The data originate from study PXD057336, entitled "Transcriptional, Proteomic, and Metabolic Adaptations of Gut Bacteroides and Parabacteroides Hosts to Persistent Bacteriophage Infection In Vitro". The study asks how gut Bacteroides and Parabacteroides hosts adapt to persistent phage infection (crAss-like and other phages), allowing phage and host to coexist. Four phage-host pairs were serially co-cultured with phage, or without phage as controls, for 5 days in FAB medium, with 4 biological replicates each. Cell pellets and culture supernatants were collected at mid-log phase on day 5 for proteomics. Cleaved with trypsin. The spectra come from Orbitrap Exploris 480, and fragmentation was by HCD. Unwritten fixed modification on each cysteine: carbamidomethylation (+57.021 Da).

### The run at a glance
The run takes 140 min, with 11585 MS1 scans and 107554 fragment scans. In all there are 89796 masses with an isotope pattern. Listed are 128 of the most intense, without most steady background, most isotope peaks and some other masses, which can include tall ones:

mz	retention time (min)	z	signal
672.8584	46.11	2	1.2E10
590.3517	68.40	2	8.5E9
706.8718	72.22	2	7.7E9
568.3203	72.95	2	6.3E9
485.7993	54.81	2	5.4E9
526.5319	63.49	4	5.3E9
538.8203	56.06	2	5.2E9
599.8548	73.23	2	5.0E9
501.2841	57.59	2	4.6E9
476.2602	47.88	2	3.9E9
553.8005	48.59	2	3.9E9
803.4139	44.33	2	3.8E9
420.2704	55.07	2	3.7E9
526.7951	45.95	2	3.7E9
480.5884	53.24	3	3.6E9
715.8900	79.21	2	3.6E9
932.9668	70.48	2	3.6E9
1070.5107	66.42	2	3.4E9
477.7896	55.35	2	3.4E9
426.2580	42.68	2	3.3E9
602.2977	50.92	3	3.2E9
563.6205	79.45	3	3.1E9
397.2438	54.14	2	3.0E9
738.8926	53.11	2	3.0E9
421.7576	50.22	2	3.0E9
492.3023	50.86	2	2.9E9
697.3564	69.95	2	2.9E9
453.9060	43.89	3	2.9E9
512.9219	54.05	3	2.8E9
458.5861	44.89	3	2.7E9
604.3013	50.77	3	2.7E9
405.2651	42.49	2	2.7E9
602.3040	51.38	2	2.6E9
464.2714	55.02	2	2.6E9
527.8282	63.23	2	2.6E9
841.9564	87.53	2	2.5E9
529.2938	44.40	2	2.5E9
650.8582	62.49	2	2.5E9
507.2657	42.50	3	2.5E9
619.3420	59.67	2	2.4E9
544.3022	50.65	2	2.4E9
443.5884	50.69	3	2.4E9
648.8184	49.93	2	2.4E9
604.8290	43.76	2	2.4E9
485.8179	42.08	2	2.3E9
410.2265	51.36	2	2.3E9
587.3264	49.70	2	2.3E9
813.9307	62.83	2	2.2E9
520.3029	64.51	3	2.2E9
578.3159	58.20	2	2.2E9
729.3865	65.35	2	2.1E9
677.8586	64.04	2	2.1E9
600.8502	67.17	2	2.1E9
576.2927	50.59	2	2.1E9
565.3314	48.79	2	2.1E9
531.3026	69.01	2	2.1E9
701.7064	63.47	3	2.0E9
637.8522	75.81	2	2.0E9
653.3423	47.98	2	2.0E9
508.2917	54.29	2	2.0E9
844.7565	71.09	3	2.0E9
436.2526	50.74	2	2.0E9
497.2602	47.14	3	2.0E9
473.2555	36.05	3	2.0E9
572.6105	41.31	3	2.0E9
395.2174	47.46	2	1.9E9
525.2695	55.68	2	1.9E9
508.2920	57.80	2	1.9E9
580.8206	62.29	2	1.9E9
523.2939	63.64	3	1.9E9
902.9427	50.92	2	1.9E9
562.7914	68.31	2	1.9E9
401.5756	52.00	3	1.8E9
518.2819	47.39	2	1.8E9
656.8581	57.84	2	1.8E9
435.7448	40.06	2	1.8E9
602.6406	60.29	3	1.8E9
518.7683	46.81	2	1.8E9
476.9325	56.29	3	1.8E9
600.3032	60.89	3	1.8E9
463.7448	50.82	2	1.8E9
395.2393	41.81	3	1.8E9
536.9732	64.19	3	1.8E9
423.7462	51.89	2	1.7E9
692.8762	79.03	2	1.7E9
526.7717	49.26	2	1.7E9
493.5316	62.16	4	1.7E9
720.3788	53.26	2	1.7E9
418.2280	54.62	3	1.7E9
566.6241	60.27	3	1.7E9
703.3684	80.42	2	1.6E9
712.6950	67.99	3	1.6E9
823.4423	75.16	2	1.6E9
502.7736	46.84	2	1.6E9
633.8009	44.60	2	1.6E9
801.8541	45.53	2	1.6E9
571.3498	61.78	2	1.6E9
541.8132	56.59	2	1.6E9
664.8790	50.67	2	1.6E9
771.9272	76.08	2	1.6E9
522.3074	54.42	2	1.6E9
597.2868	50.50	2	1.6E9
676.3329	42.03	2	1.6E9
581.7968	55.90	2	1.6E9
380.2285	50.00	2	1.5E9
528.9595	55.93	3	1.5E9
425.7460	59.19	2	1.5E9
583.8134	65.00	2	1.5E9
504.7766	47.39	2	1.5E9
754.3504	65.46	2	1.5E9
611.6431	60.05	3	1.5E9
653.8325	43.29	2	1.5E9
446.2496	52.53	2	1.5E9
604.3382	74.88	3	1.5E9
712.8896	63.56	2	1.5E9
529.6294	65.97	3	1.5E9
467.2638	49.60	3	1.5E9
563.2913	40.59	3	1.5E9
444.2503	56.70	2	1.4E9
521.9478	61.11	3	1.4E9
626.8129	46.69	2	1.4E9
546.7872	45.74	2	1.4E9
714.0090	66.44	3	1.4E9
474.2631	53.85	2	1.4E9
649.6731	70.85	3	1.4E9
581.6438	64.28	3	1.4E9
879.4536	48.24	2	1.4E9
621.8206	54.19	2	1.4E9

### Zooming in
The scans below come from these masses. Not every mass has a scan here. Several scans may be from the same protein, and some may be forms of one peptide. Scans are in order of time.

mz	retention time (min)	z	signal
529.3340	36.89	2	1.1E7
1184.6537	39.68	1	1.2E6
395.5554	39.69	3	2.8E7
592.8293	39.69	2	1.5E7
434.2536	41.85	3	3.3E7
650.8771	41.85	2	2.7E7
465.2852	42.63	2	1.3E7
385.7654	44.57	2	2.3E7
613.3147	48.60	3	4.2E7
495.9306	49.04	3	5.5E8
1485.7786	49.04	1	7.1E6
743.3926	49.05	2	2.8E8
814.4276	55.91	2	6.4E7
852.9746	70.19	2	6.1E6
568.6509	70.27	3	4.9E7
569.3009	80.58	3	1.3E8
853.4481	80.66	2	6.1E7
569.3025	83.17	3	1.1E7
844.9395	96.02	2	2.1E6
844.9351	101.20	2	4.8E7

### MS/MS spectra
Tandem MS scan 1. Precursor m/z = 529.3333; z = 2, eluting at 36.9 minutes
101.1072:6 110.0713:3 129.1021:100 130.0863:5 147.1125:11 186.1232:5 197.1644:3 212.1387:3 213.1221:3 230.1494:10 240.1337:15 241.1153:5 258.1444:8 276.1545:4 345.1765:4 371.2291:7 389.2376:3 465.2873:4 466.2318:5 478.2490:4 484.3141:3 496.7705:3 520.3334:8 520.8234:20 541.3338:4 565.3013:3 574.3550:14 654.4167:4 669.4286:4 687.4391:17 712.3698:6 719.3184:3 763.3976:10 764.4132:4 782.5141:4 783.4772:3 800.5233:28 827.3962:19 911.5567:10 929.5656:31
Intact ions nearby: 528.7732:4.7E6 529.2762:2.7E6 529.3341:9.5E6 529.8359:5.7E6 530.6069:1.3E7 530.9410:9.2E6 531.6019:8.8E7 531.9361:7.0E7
Interpreted peaks:
147.1125 y1 +K
276.1545 y2 +E
389.2376 y3 +L
574.3550 y5 +GK
687.4391 y6 +I
800.5233 y7 +I
929.5656 y8 +E
465.2873 y8^2
258.1444 b2 +KE
371.2291 b3 +I
484.3141 b4 +I
541.3338 b5 +G
669.4286 b6 +K
782.5141 b7 +L
911.5567 b8 +E
129.1021 y1-18
130.0863 y1-17
240.1337 b2-18
241.1153 b2-17
101.1072 a1
230.1494 a2
520.3334 precursor-18^2
520.8234 precursor-17^2
186.1232 int. GK
First choice: KEIIGKLEK
ID confidence: confident
Looks chimeric with: TKDFVAM[Oxidation]TK, 2+, precursor 528.77. Ions: b3 345.1765, y4 466.2318, y5 565.3013, y6 712.3698, y7 827.3962

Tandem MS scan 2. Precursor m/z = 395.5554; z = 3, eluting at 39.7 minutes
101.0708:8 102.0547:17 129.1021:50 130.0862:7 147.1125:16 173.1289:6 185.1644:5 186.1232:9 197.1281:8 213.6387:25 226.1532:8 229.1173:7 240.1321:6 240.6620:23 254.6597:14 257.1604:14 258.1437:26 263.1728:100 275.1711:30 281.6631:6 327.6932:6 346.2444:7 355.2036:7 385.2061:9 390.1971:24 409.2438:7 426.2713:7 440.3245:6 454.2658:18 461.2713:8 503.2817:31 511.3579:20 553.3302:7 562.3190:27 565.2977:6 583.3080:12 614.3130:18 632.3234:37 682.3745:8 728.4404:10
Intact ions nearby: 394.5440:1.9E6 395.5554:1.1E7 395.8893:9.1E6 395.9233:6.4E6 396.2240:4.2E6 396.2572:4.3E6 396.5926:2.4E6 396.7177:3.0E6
Interpreted peaks:
147.1125 y1 +K
275.1711 y2 +Q
390.1971 y3 +D
503.2817 y4 +L
632.3234 y5 +E
226.1532 b2 +PK
454.2658 b4 +EV
553.3302 b5 +V
682.3745 b6 +E
129.1021 y1-18
130.0862 y1-17
257.1604 y2-18
258.1437 y2-17
614.3130 y5-18
426.2713 a4
101.0708 immonium Q
102.0547 immonium E
First choice: PKEVVELDQK
ID confidence: confident

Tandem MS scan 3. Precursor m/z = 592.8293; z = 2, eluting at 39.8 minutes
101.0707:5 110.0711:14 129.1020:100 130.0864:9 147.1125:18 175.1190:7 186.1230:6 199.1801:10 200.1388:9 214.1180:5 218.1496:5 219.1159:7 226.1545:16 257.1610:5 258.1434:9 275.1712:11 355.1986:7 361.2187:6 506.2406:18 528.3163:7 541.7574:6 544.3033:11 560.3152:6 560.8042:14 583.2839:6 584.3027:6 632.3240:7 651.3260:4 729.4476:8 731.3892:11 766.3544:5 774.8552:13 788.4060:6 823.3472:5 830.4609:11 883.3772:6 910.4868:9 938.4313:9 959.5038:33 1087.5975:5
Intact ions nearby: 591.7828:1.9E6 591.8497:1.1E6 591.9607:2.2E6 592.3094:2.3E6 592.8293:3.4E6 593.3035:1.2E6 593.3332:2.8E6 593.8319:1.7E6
The same neutral mass as scan 2, in a different charge state and at about the same time. Recurring here: scan 2's b2, y1, y2 and y5.
Interpreted peaks:
147.1125 y1 +K
275.1712 y2 +Q
632.3240 y5 +ELD
731.3892 y6 +V
830.4609 y7 +V
959.5038 y8 +E
1087.5975 y9 +K
544.3033 y9^2
226.1545 b2 +PK
355.1986 b3 +E
910.4868 b8
129.1020 y1-18
130.0864 y1-17
257.1610 y2-18
258.1434 y2-17
101.0707 immonium Q
First choice: PKEVVELDQK
ID confidence: confident

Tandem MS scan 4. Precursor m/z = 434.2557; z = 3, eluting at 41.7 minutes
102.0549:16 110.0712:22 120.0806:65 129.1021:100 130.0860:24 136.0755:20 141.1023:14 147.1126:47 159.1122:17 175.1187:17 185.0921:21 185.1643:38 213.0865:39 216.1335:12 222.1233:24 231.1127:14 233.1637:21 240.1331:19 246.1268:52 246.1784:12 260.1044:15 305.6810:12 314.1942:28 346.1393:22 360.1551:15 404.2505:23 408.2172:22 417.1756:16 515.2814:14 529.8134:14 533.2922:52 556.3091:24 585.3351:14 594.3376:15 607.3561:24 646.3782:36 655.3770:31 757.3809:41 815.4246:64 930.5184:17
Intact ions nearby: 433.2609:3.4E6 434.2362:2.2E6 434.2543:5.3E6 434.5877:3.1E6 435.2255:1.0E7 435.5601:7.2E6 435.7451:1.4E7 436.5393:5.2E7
Interpreted peaks:
147.1126 y1 +K
246.1784 y2 +V
404.2505 y4 +GT
533.2922 y5 +E
646.3782 y6 +L
930.5184 y9 +GQV
529.8134 y10^2 +K
594.3376 y11^2 +E
556.3091 b5
655.3770 b6 +V
129.1021 y1-18
130.0860 y1-17
515.2814 y5-18
585.3351 y11-18^2
102.0549 immonium E
First choice: LEKGQVLEGTVK
ID confidence: confident

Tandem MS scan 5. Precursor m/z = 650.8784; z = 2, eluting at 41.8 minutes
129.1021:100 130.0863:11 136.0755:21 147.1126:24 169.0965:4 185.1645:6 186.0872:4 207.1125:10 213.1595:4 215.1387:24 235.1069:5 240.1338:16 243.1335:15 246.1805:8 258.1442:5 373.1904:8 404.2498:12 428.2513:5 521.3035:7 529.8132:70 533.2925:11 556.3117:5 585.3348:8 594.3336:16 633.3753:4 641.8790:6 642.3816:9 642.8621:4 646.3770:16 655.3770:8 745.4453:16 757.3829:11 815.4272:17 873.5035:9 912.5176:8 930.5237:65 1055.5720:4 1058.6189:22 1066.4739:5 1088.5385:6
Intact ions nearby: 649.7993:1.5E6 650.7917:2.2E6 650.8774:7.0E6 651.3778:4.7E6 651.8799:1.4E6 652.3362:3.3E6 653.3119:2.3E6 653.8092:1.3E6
Same neutral mass as scan 4, in a different charge state and at about the same time. The peaks in common include that scan's y1, y2, y4, y5, y6, y9, y10^2 and y11^2.
Interpreted peaks:
147.1126 y1 +K
246.1805 y2 +V
404.2498 y4 +GT
533.2925 y5 +E
646.3770 y6 +L
745.4453 y7 +V
873.5035 y8 +Q
930.5237 y9 +G
1058.6189 y10 +K
529.8132 y10^2
594.3336 y11^2 +E
243.1335 b2 +LE
428.2513 b4 +KG
556.3117 b5 +Q
655.3770 b6 +V
1055.5720 b10
129.1021 y1-18
130.0863 y1-17
912.5176 y9-18
521.3035 y10-17^2
585.3348 y11-18^2
215.1387 a2
185.1645 int. VL-28
186.0872 int. GQ
213.1595 int. VL
240.1338 int. EK-18
258.1442 int. EK
First choice: LEKGQVLEGTVK
ID confidence: confident

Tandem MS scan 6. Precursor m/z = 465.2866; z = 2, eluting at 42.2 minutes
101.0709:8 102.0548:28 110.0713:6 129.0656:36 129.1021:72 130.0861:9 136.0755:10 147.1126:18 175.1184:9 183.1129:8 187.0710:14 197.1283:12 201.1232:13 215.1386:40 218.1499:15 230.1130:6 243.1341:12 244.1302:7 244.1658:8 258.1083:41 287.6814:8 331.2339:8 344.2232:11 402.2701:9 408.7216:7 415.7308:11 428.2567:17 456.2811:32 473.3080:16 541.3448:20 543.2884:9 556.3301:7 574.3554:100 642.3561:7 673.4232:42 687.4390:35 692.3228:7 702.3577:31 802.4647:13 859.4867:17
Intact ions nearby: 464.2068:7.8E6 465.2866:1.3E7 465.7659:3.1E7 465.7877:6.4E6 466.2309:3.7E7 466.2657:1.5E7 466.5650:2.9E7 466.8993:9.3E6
Relative to scan 1, this peptide measures about 128.09 Da lighter. Shared peaks include that scan's y1, y5 and y6. Moved by the same mass: that scan's b3 to 243.1341 (b2 here).
Interpreted peaks:
147.1126 y1 +K
574.3554 y5
287.6814 y5^2
687.4390 y6 +I
344.2232 y6^2
243.1341 b2 +EI
129.1021 y1-18
130.0861 y1-17
102.0548 a1
215.1386 a2
456.2811 precursor-18^2
First choice: EIIGKLEK
ID confidence: possible

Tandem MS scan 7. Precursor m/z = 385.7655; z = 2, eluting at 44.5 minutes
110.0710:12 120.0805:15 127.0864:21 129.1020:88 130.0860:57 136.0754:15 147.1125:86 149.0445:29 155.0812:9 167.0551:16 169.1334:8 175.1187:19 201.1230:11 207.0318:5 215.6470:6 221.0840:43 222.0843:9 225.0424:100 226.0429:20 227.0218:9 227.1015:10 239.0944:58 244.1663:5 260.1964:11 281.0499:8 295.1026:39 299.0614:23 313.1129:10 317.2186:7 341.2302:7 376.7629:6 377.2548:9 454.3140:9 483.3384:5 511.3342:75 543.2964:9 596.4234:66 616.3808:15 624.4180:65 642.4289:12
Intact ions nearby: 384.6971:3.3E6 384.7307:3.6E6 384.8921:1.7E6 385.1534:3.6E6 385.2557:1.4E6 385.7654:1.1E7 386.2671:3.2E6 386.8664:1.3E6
Interpreted peaks:
147.1125 y1 +K
260.1964 y2 +L
317.2186 y3 +G
341.2302 b3 +RIA
454.3140 b4 +L
511.3342 b5 +G
624.4180 b6 +L
129.1020 y1-18
130.0860 y1-17
483.3384 a5
596.4234 a6
376.7629 precursor-18^2
377.2548 precursor-17^2
First choice: RIALGLK
ID confidence: probable

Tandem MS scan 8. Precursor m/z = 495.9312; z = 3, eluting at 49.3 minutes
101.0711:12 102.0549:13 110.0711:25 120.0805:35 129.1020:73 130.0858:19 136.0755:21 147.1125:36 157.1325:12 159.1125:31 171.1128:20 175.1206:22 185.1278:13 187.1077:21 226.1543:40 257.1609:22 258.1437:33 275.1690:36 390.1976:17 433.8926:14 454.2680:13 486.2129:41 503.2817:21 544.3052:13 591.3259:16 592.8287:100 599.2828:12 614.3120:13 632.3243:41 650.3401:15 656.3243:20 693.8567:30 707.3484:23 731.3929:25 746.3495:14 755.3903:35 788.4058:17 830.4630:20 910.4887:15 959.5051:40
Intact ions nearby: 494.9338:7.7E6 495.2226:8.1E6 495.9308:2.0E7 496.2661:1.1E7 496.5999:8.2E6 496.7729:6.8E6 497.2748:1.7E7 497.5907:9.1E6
Relative to scan 2, this peptide measures about 301.13 Da heavier. Shared peaks include scan 2's y1, y2, y3, y4 and y5. Shifted by that mass: scan 2's b4 to 755.3903 (b7 here).
Interpreted peaks:
147.1125 y1 +K
275.1690 y2 +Q
390.1976 y3 +D
503.2817 y4 +L
632.3243 y5 +E
731.3929 y6 +V
830.4630 y7 +V
959.5051 y8 +E
544.3052 y9^2 +K
592.8287 y10^2 +P
650.3401 y11^2 +D
693.8567 y12^2 +S
187.1077 b2 +VS
656.3243 b6
755.3903 b7 +V
129.1020 y1-18
130.0858 y1-17
257.1609 y2-18
258.1437 y2-17
614.3120 y5-18
159.1125 a2
226.1543 int. PK
454.2680 int. PKEV
101.0711 immonium Q
102.0549 immonium E
First choice: VSDPKEVVELDQK
ID confidence: confident

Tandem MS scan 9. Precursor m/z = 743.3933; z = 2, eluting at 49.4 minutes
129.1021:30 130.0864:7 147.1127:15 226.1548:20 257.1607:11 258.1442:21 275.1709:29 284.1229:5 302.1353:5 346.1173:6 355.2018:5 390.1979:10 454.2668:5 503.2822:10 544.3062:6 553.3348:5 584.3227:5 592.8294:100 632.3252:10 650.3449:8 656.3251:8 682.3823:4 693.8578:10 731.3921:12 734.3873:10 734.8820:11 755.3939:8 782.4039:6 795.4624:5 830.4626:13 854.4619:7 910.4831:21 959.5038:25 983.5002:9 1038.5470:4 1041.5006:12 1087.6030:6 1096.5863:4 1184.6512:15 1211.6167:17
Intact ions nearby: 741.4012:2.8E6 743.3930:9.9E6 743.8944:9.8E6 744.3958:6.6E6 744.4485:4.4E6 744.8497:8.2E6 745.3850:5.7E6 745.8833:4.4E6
The same neutral mass as scan 8, in a different charge state and at about the same time. Shared peaks include that scan's y5, y6, y7, y8, y9^2, y10^2, y11^2 and y12^2.
Interpreted peaks:
147.1127 y1 +K
275.1709 y2 +Q
390.1979 y3 +D
503.2822 y4 +L
632.3252 y5 +E
731.3921 y6 +V
830.4626 y7 +V
959.5038 y8 +E
1087.6030 y9 +K
544.3062 y9^2
1184.6512 y10 +P
592.8294 y10^2
650.3449 y11^2 +D
693.8578 y12^2 +S
302.1353 b3 +VSD
656.3251 b6 +PKE
755.3939 b7 +V
854.4619 b8 +V
983.5002 b9 +E
1096.5863 b10 +L
1211.6167 b11 +D
129.1021 y1-18
130.0864 y1-17
257.1607 y2-18
258.1442 y2-17
284.1229 b3-18
734.3873 precursor-18^2
734.8820 precursor-17^2
226.1548 int. PK
454.2668 int. PKEV
553.3348 int. PKEVV
First choice: VSDPKEVVELDQK
ID confidence: confident

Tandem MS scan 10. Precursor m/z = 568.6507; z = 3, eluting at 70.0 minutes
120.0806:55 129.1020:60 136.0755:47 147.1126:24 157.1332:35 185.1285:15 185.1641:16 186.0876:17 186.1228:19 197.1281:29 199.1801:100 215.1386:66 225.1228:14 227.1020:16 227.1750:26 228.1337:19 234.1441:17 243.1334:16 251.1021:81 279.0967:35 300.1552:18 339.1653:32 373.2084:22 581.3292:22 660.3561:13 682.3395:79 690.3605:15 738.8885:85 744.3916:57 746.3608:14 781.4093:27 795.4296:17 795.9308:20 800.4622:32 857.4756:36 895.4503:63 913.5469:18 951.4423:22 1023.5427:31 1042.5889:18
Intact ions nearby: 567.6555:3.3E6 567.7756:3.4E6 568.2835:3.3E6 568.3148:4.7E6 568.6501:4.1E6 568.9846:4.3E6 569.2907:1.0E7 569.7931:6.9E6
Interpreted peaks:
147.1126 y1 +K
373.2084 y3 +PE
800.4622 y7
913.5469 y8 +I
1042.5889 y9 +E
738.8885 y13^2
795.4296 y14^2 +I
227.1750 b2 +II
129.1020 y1-18
199.1801 a2
120.0806 immonium F
795.9308 y14^2 13C
First choice: IIGTFEEITARVPEK as its M+1 isotope
ID confidence: probable

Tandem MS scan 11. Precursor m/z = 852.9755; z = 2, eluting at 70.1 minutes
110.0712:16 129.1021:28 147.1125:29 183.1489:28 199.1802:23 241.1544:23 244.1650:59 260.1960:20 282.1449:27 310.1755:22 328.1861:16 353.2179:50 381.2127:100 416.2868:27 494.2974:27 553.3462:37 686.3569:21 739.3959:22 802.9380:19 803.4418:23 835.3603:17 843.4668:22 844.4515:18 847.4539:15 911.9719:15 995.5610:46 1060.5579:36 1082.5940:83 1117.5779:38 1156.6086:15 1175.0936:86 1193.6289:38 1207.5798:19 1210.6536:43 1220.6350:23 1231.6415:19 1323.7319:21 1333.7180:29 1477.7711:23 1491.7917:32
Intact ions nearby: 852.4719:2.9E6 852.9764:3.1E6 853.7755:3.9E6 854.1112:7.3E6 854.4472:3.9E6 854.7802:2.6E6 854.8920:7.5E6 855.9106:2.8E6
Interpreted peaks:
328.1861 b3 +LN[Deamidated]V
310.1755 b3-18
844.4515 precursor-17^2
First choice: LN[Deamidated]VVILDFDDEKKR
ID confidence: unlikely
Competing matches: LNVVILDFDDEKKR as its M+1 isotope (unlikely); VLDRTVIREM[Oxidation]SQIK as its M+1 isotope (unlikely)

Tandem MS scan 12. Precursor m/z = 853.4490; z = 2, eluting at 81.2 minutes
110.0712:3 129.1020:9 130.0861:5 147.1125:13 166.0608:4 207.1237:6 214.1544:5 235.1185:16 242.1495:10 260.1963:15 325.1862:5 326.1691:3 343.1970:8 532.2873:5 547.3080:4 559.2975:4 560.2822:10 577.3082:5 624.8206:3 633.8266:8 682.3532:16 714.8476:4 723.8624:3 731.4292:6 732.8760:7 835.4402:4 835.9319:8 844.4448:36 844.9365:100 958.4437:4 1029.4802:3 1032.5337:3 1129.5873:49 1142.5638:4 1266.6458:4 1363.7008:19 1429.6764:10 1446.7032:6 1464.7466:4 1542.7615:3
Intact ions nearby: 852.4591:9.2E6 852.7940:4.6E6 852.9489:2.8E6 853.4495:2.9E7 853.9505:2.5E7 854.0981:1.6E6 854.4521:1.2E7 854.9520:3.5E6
Interpreted peaks:
147.1125 y1 +K
260.1963 y2 +L
547.3080 y5 +SAE
731.4292 y7 +AL
1032.5337 y9 +WD
1129.5873 y10 +P
1266.6458 y11 +H
633.8266 y11^2
1363.7008 y12 +P
682.3532 y12^2
1464.7466 y13 +T
732.8760 y13^2
242.1495 b2 +QL
343.1970 b3 +T
577.3082 b5 +PH
1446.7032 b13
129.1020 y1-18
130.0861 y1-17
624.8206 y11-18^2
325.1862 b3-18
326.1691 b3-17
559.2975 b5-18
560.2822 b5-17
958.4437 b8-17
1029.4802 b9-17
1142.5638 b10-17
1429.6764 b13-17
714.8476 b13-18^2
1542.7615 b14-17
214.1544 a2
844.4448 precursor-18^2
844.9365 precursor-17^2
207.1237 int. PH-28
235.1185 int. PH
110.0712 immonium H
First choice: QLTPHPWDALSAELK
ID confidence: confident

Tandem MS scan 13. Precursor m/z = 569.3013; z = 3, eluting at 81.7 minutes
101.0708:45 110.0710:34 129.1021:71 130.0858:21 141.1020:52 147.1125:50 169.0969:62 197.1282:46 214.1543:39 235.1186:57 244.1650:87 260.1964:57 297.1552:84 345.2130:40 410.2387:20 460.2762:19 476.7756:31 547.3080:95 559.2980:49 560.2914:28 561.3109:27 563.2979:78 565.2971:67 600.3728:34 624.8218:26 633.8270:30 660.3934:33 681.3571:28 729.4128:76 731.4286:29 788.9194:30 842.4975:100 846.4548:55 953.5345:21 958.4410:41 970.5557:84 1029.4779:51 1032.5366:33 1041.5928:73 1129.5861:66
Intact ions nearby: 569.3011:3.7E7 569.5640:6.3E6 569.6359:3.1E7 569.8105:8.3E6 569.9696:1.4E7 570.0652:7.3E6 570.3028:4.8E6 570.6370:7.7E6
The same neutral mass as scan 12, at another charge and at about the same time. Shared peaks include that scan's y1, y2, y5, y7, y9, y10 and y11^2.
Interpreted peaks:
147.1125 y1 +K
260.1964 y2 +L
460.2762 y4 +AE
547.3080 y5 +S
660.3934 y6 +L
731.4286 y7 +A
846.4548 y8 +D
1032.5366 y9 +W
1129.5861 y10 +P
565.2971 y10^2
633.8270 y11^2 +H
129.1021 y1-18
130.0858 y1-17
624.8218 y11-18^2
559.2980 b5-18
958.4410 b8-17
1029.4779 b9-17
101.0708 a1
214.1543 a2
563.2979 precursor-18^3
235.1186 int. PH
110.0710 immonium H
First choice: QLTPHPWDALSAELK
ID confidence: confident

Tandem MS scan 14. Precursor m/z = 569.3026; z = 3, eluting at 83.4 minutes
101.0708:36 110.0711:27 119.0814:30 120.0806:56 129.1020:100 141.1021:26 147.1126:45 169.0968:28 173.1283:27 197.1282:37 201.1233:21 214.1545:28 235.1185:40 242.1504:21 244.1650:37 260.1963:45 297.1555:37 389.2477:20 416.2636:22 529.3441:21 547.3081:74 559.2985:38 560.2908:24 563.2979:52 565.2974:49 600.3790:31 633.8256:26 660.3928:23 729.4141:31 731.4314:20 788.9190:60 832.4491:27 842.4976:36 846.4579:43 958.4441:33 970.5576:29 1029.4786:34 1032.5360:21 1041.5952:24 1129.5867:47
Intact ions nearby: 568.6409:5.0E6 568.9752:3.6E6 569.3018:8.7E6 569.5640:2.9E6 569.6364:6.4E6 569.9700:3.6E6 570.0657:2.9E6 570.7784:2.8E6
The same neutral mass as scan 12, in a different charge state, but 2 min later. The peaks in common include that scan's b2, y1, y2, y5, y7, y9, y10 and y11^2.
Interpreted peaks:
147.1126 y1 +K
260.1963 y2 +L
547.3081 y5 +SAE
660.3928 y6 +L
731.4314 y7 +A
846.4579 y8 +D
1032.5360 y9 +W
1129.5867 y10 +P
565.2974 y10^2
633.8256 y11^2 +H
242.1504 b2 +QL
129.1020 y1-18
559.2985 b5-18
958.4441 b8-17
1029.4786 b9-17
101.0708 a1
214.1545 a2
563.2979 precursor-18^3
173.1283 int. LS-28
201.1233 int. LS
235.1185 int. PH
110.0711 immonium H
First choice: QLTPHPWDALSAELK
ID confidence: confident

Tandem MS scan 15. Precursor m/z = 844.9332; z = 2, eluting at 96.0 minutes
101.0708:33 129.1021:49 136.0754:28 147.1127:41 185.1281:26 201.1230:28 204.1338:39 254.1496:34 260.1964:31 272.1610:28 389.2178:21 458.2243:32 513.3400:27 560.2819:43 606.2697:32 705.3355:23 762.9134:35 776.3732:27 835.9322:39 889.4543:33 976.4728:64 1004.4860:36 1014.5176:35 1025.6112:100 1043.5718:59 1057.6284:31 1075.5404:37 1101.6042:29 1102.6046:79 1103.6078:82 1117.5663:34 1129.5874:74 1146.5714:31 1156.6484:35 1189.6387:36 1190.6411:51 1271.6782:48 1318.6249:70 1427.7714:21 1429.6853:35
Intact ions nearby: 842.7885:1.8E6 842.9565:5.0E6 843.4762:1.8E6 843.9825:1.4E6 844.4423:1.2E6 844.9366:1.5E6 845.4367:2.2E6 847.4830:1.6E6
Interpreted peaks:
147.1127 y1 +K
976.4728 y8
1075.5404 y9 +V
1146.5714 y10 +A
1318.6249 y12 +GD
272.1610 b3 +IGT
129.1021 y1-18
201.1230 y2-17
254.1496 b3-18
136.0754 immonium Y
First choice: IGTVGDAVSYIEEHAK
ID confidence: probable

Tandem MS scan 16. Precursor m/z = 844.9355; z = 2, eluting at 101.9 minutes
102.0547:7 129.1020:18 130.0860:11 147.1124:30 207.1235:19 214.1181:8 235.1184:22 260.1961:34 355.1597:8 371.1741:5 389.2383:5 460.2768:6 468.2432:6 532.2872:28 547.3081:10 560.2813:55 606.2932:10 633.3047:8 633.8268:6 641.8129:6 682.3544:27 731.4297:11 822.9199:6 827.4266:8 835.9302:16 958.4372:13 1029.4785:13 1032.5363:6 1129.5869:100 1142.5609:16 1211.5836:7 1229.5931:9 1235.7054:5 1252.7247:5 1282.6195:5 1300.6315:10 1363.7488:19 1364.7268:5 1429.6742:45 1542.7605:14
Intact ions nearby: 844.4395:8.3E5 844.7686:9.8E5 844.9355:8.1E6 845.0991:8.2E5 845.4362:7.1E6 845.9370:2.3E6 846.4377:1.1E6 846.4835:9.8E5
Against scan 13, this peptide measures about 17.03 Da lighter. Recurring here: that scan's y1, y2, y4, y5, y7, y9, y10 and y11^2.
Interpreted peaks:
147.1124 y1 +K
260.1961 y2 +L
389.2383 y3 +E
460.2768 y4 +A
547.3081 y5 +S
731.4297 y7 +AL
1032.5363 y9 +WD
1129.5869 y10 +P
633.8268 y11^2 +H
682.3544 y12^2 +P
560.2813 b5
958.4372 b8 +PWD
1029.4785 b9 +A
1142.5609 b10 +L
1229.5931 b11 +S
1300.6315 b12 +A
1429.6742 b13 +E
1542.7605 b14 +L
129.1020 y1-18
130.0860 y1-17
1211.5836 b11-18
606.2932 b11-18^2
1282.6195 b12-18
641.8129 b12-18^2
532.2872 a5
835.9302 precursor-18^2
207.1235 int. PH-28
235.1184 int. PH
102.0547 immonium E
First choice: [Gln->pyro-Glu]-QLTPHPWDALSAELK
ID confidence: confident

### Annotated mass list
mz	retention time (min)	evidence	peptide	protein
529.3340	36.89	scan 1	KEIIGKLEK	Small ribosomal subunit protein bS1 (A0A414L768)
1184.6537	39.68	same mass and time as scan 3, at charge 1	PKEVVELDQK	Small ribosomal subunit protein bS1 (A0A414L768)
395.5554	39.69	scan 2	PKEVVELDQK	Small ribosomal subunit protein bS1 (A0A414L768)
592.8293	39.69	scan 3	PKEVVELDQK	Small ribosomal subunit protein bS1 (A0A414L768)
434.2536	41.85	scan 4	LEKGQVLEGTVK	Small ribosomal subunit protein bS1 (A0A414L768)
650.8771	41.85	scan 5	LEKGQVLEGTVK	Small ribosomal subunit protein bS1 (A0A414L768)
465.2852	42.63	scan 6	EIIGKLEK (uncertain)	Small ribosomal subunit protein bS1 (A0A414L768), if the peptide is right
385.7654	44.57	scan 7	RIALGLK	Small ribosomal subunit protein bS1 (A0A414L768)
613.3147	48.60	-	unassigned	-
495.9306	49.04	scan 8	VSDPKEVVELDQK	Small ribosomal subunit protein bS1 (A0A414L768)
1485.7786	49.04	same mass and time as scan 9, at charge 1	VSDPKEVVELDQK	Small ribosomal subunit protein bS1 (A0A414L768)
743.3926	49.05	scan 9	VSDPKEVVELDQK	Small ribosomal subunit protein bS1 (A0A414L768)
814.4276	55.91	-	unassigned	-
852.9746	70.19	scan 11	LN[Deamidated]VVILDFDDEKKR (only a guess)	Small ribosomal subunit protein bS1 (A0A414L768), if the peptide is right
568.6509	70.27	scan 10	IIGTFEEITARVPEK as its M+1 isotope	rplB
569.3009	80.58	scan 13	QLTPHPWDALSAELK	Small ribosomal subunit protein bS1 (A0A414L768)
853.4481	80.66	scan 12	QLTPHPWDALSAELK	Small ribosomal subunit protein bS1 (A0A414L768)
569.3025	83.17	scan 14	QLTPHPWDALSAELK	Small ribosomal subunit protein bS1 (A0A414L768)
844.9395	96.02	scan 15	IGTVGDAVSYIEEHAK	acpP
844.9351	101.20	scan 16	[Gln->pyro-Glu]-QLTPHPWDALSAELK	Small ribosomal subunit protein bS1 (A0A414L768)

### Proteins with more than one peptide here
- Scans 1, 2, 3, 4, 5, 7, 8, 9, 12, 13, 14 and 16: 6 peptides of Small ribosomal subunit protein bS1 (DW712_15635, A0A414L768, Bacteroides intestinalis). These scans cover residues 205-222, 250-262 and 276-297 of its 598 residues. Scans 6 and 11 may belong here too.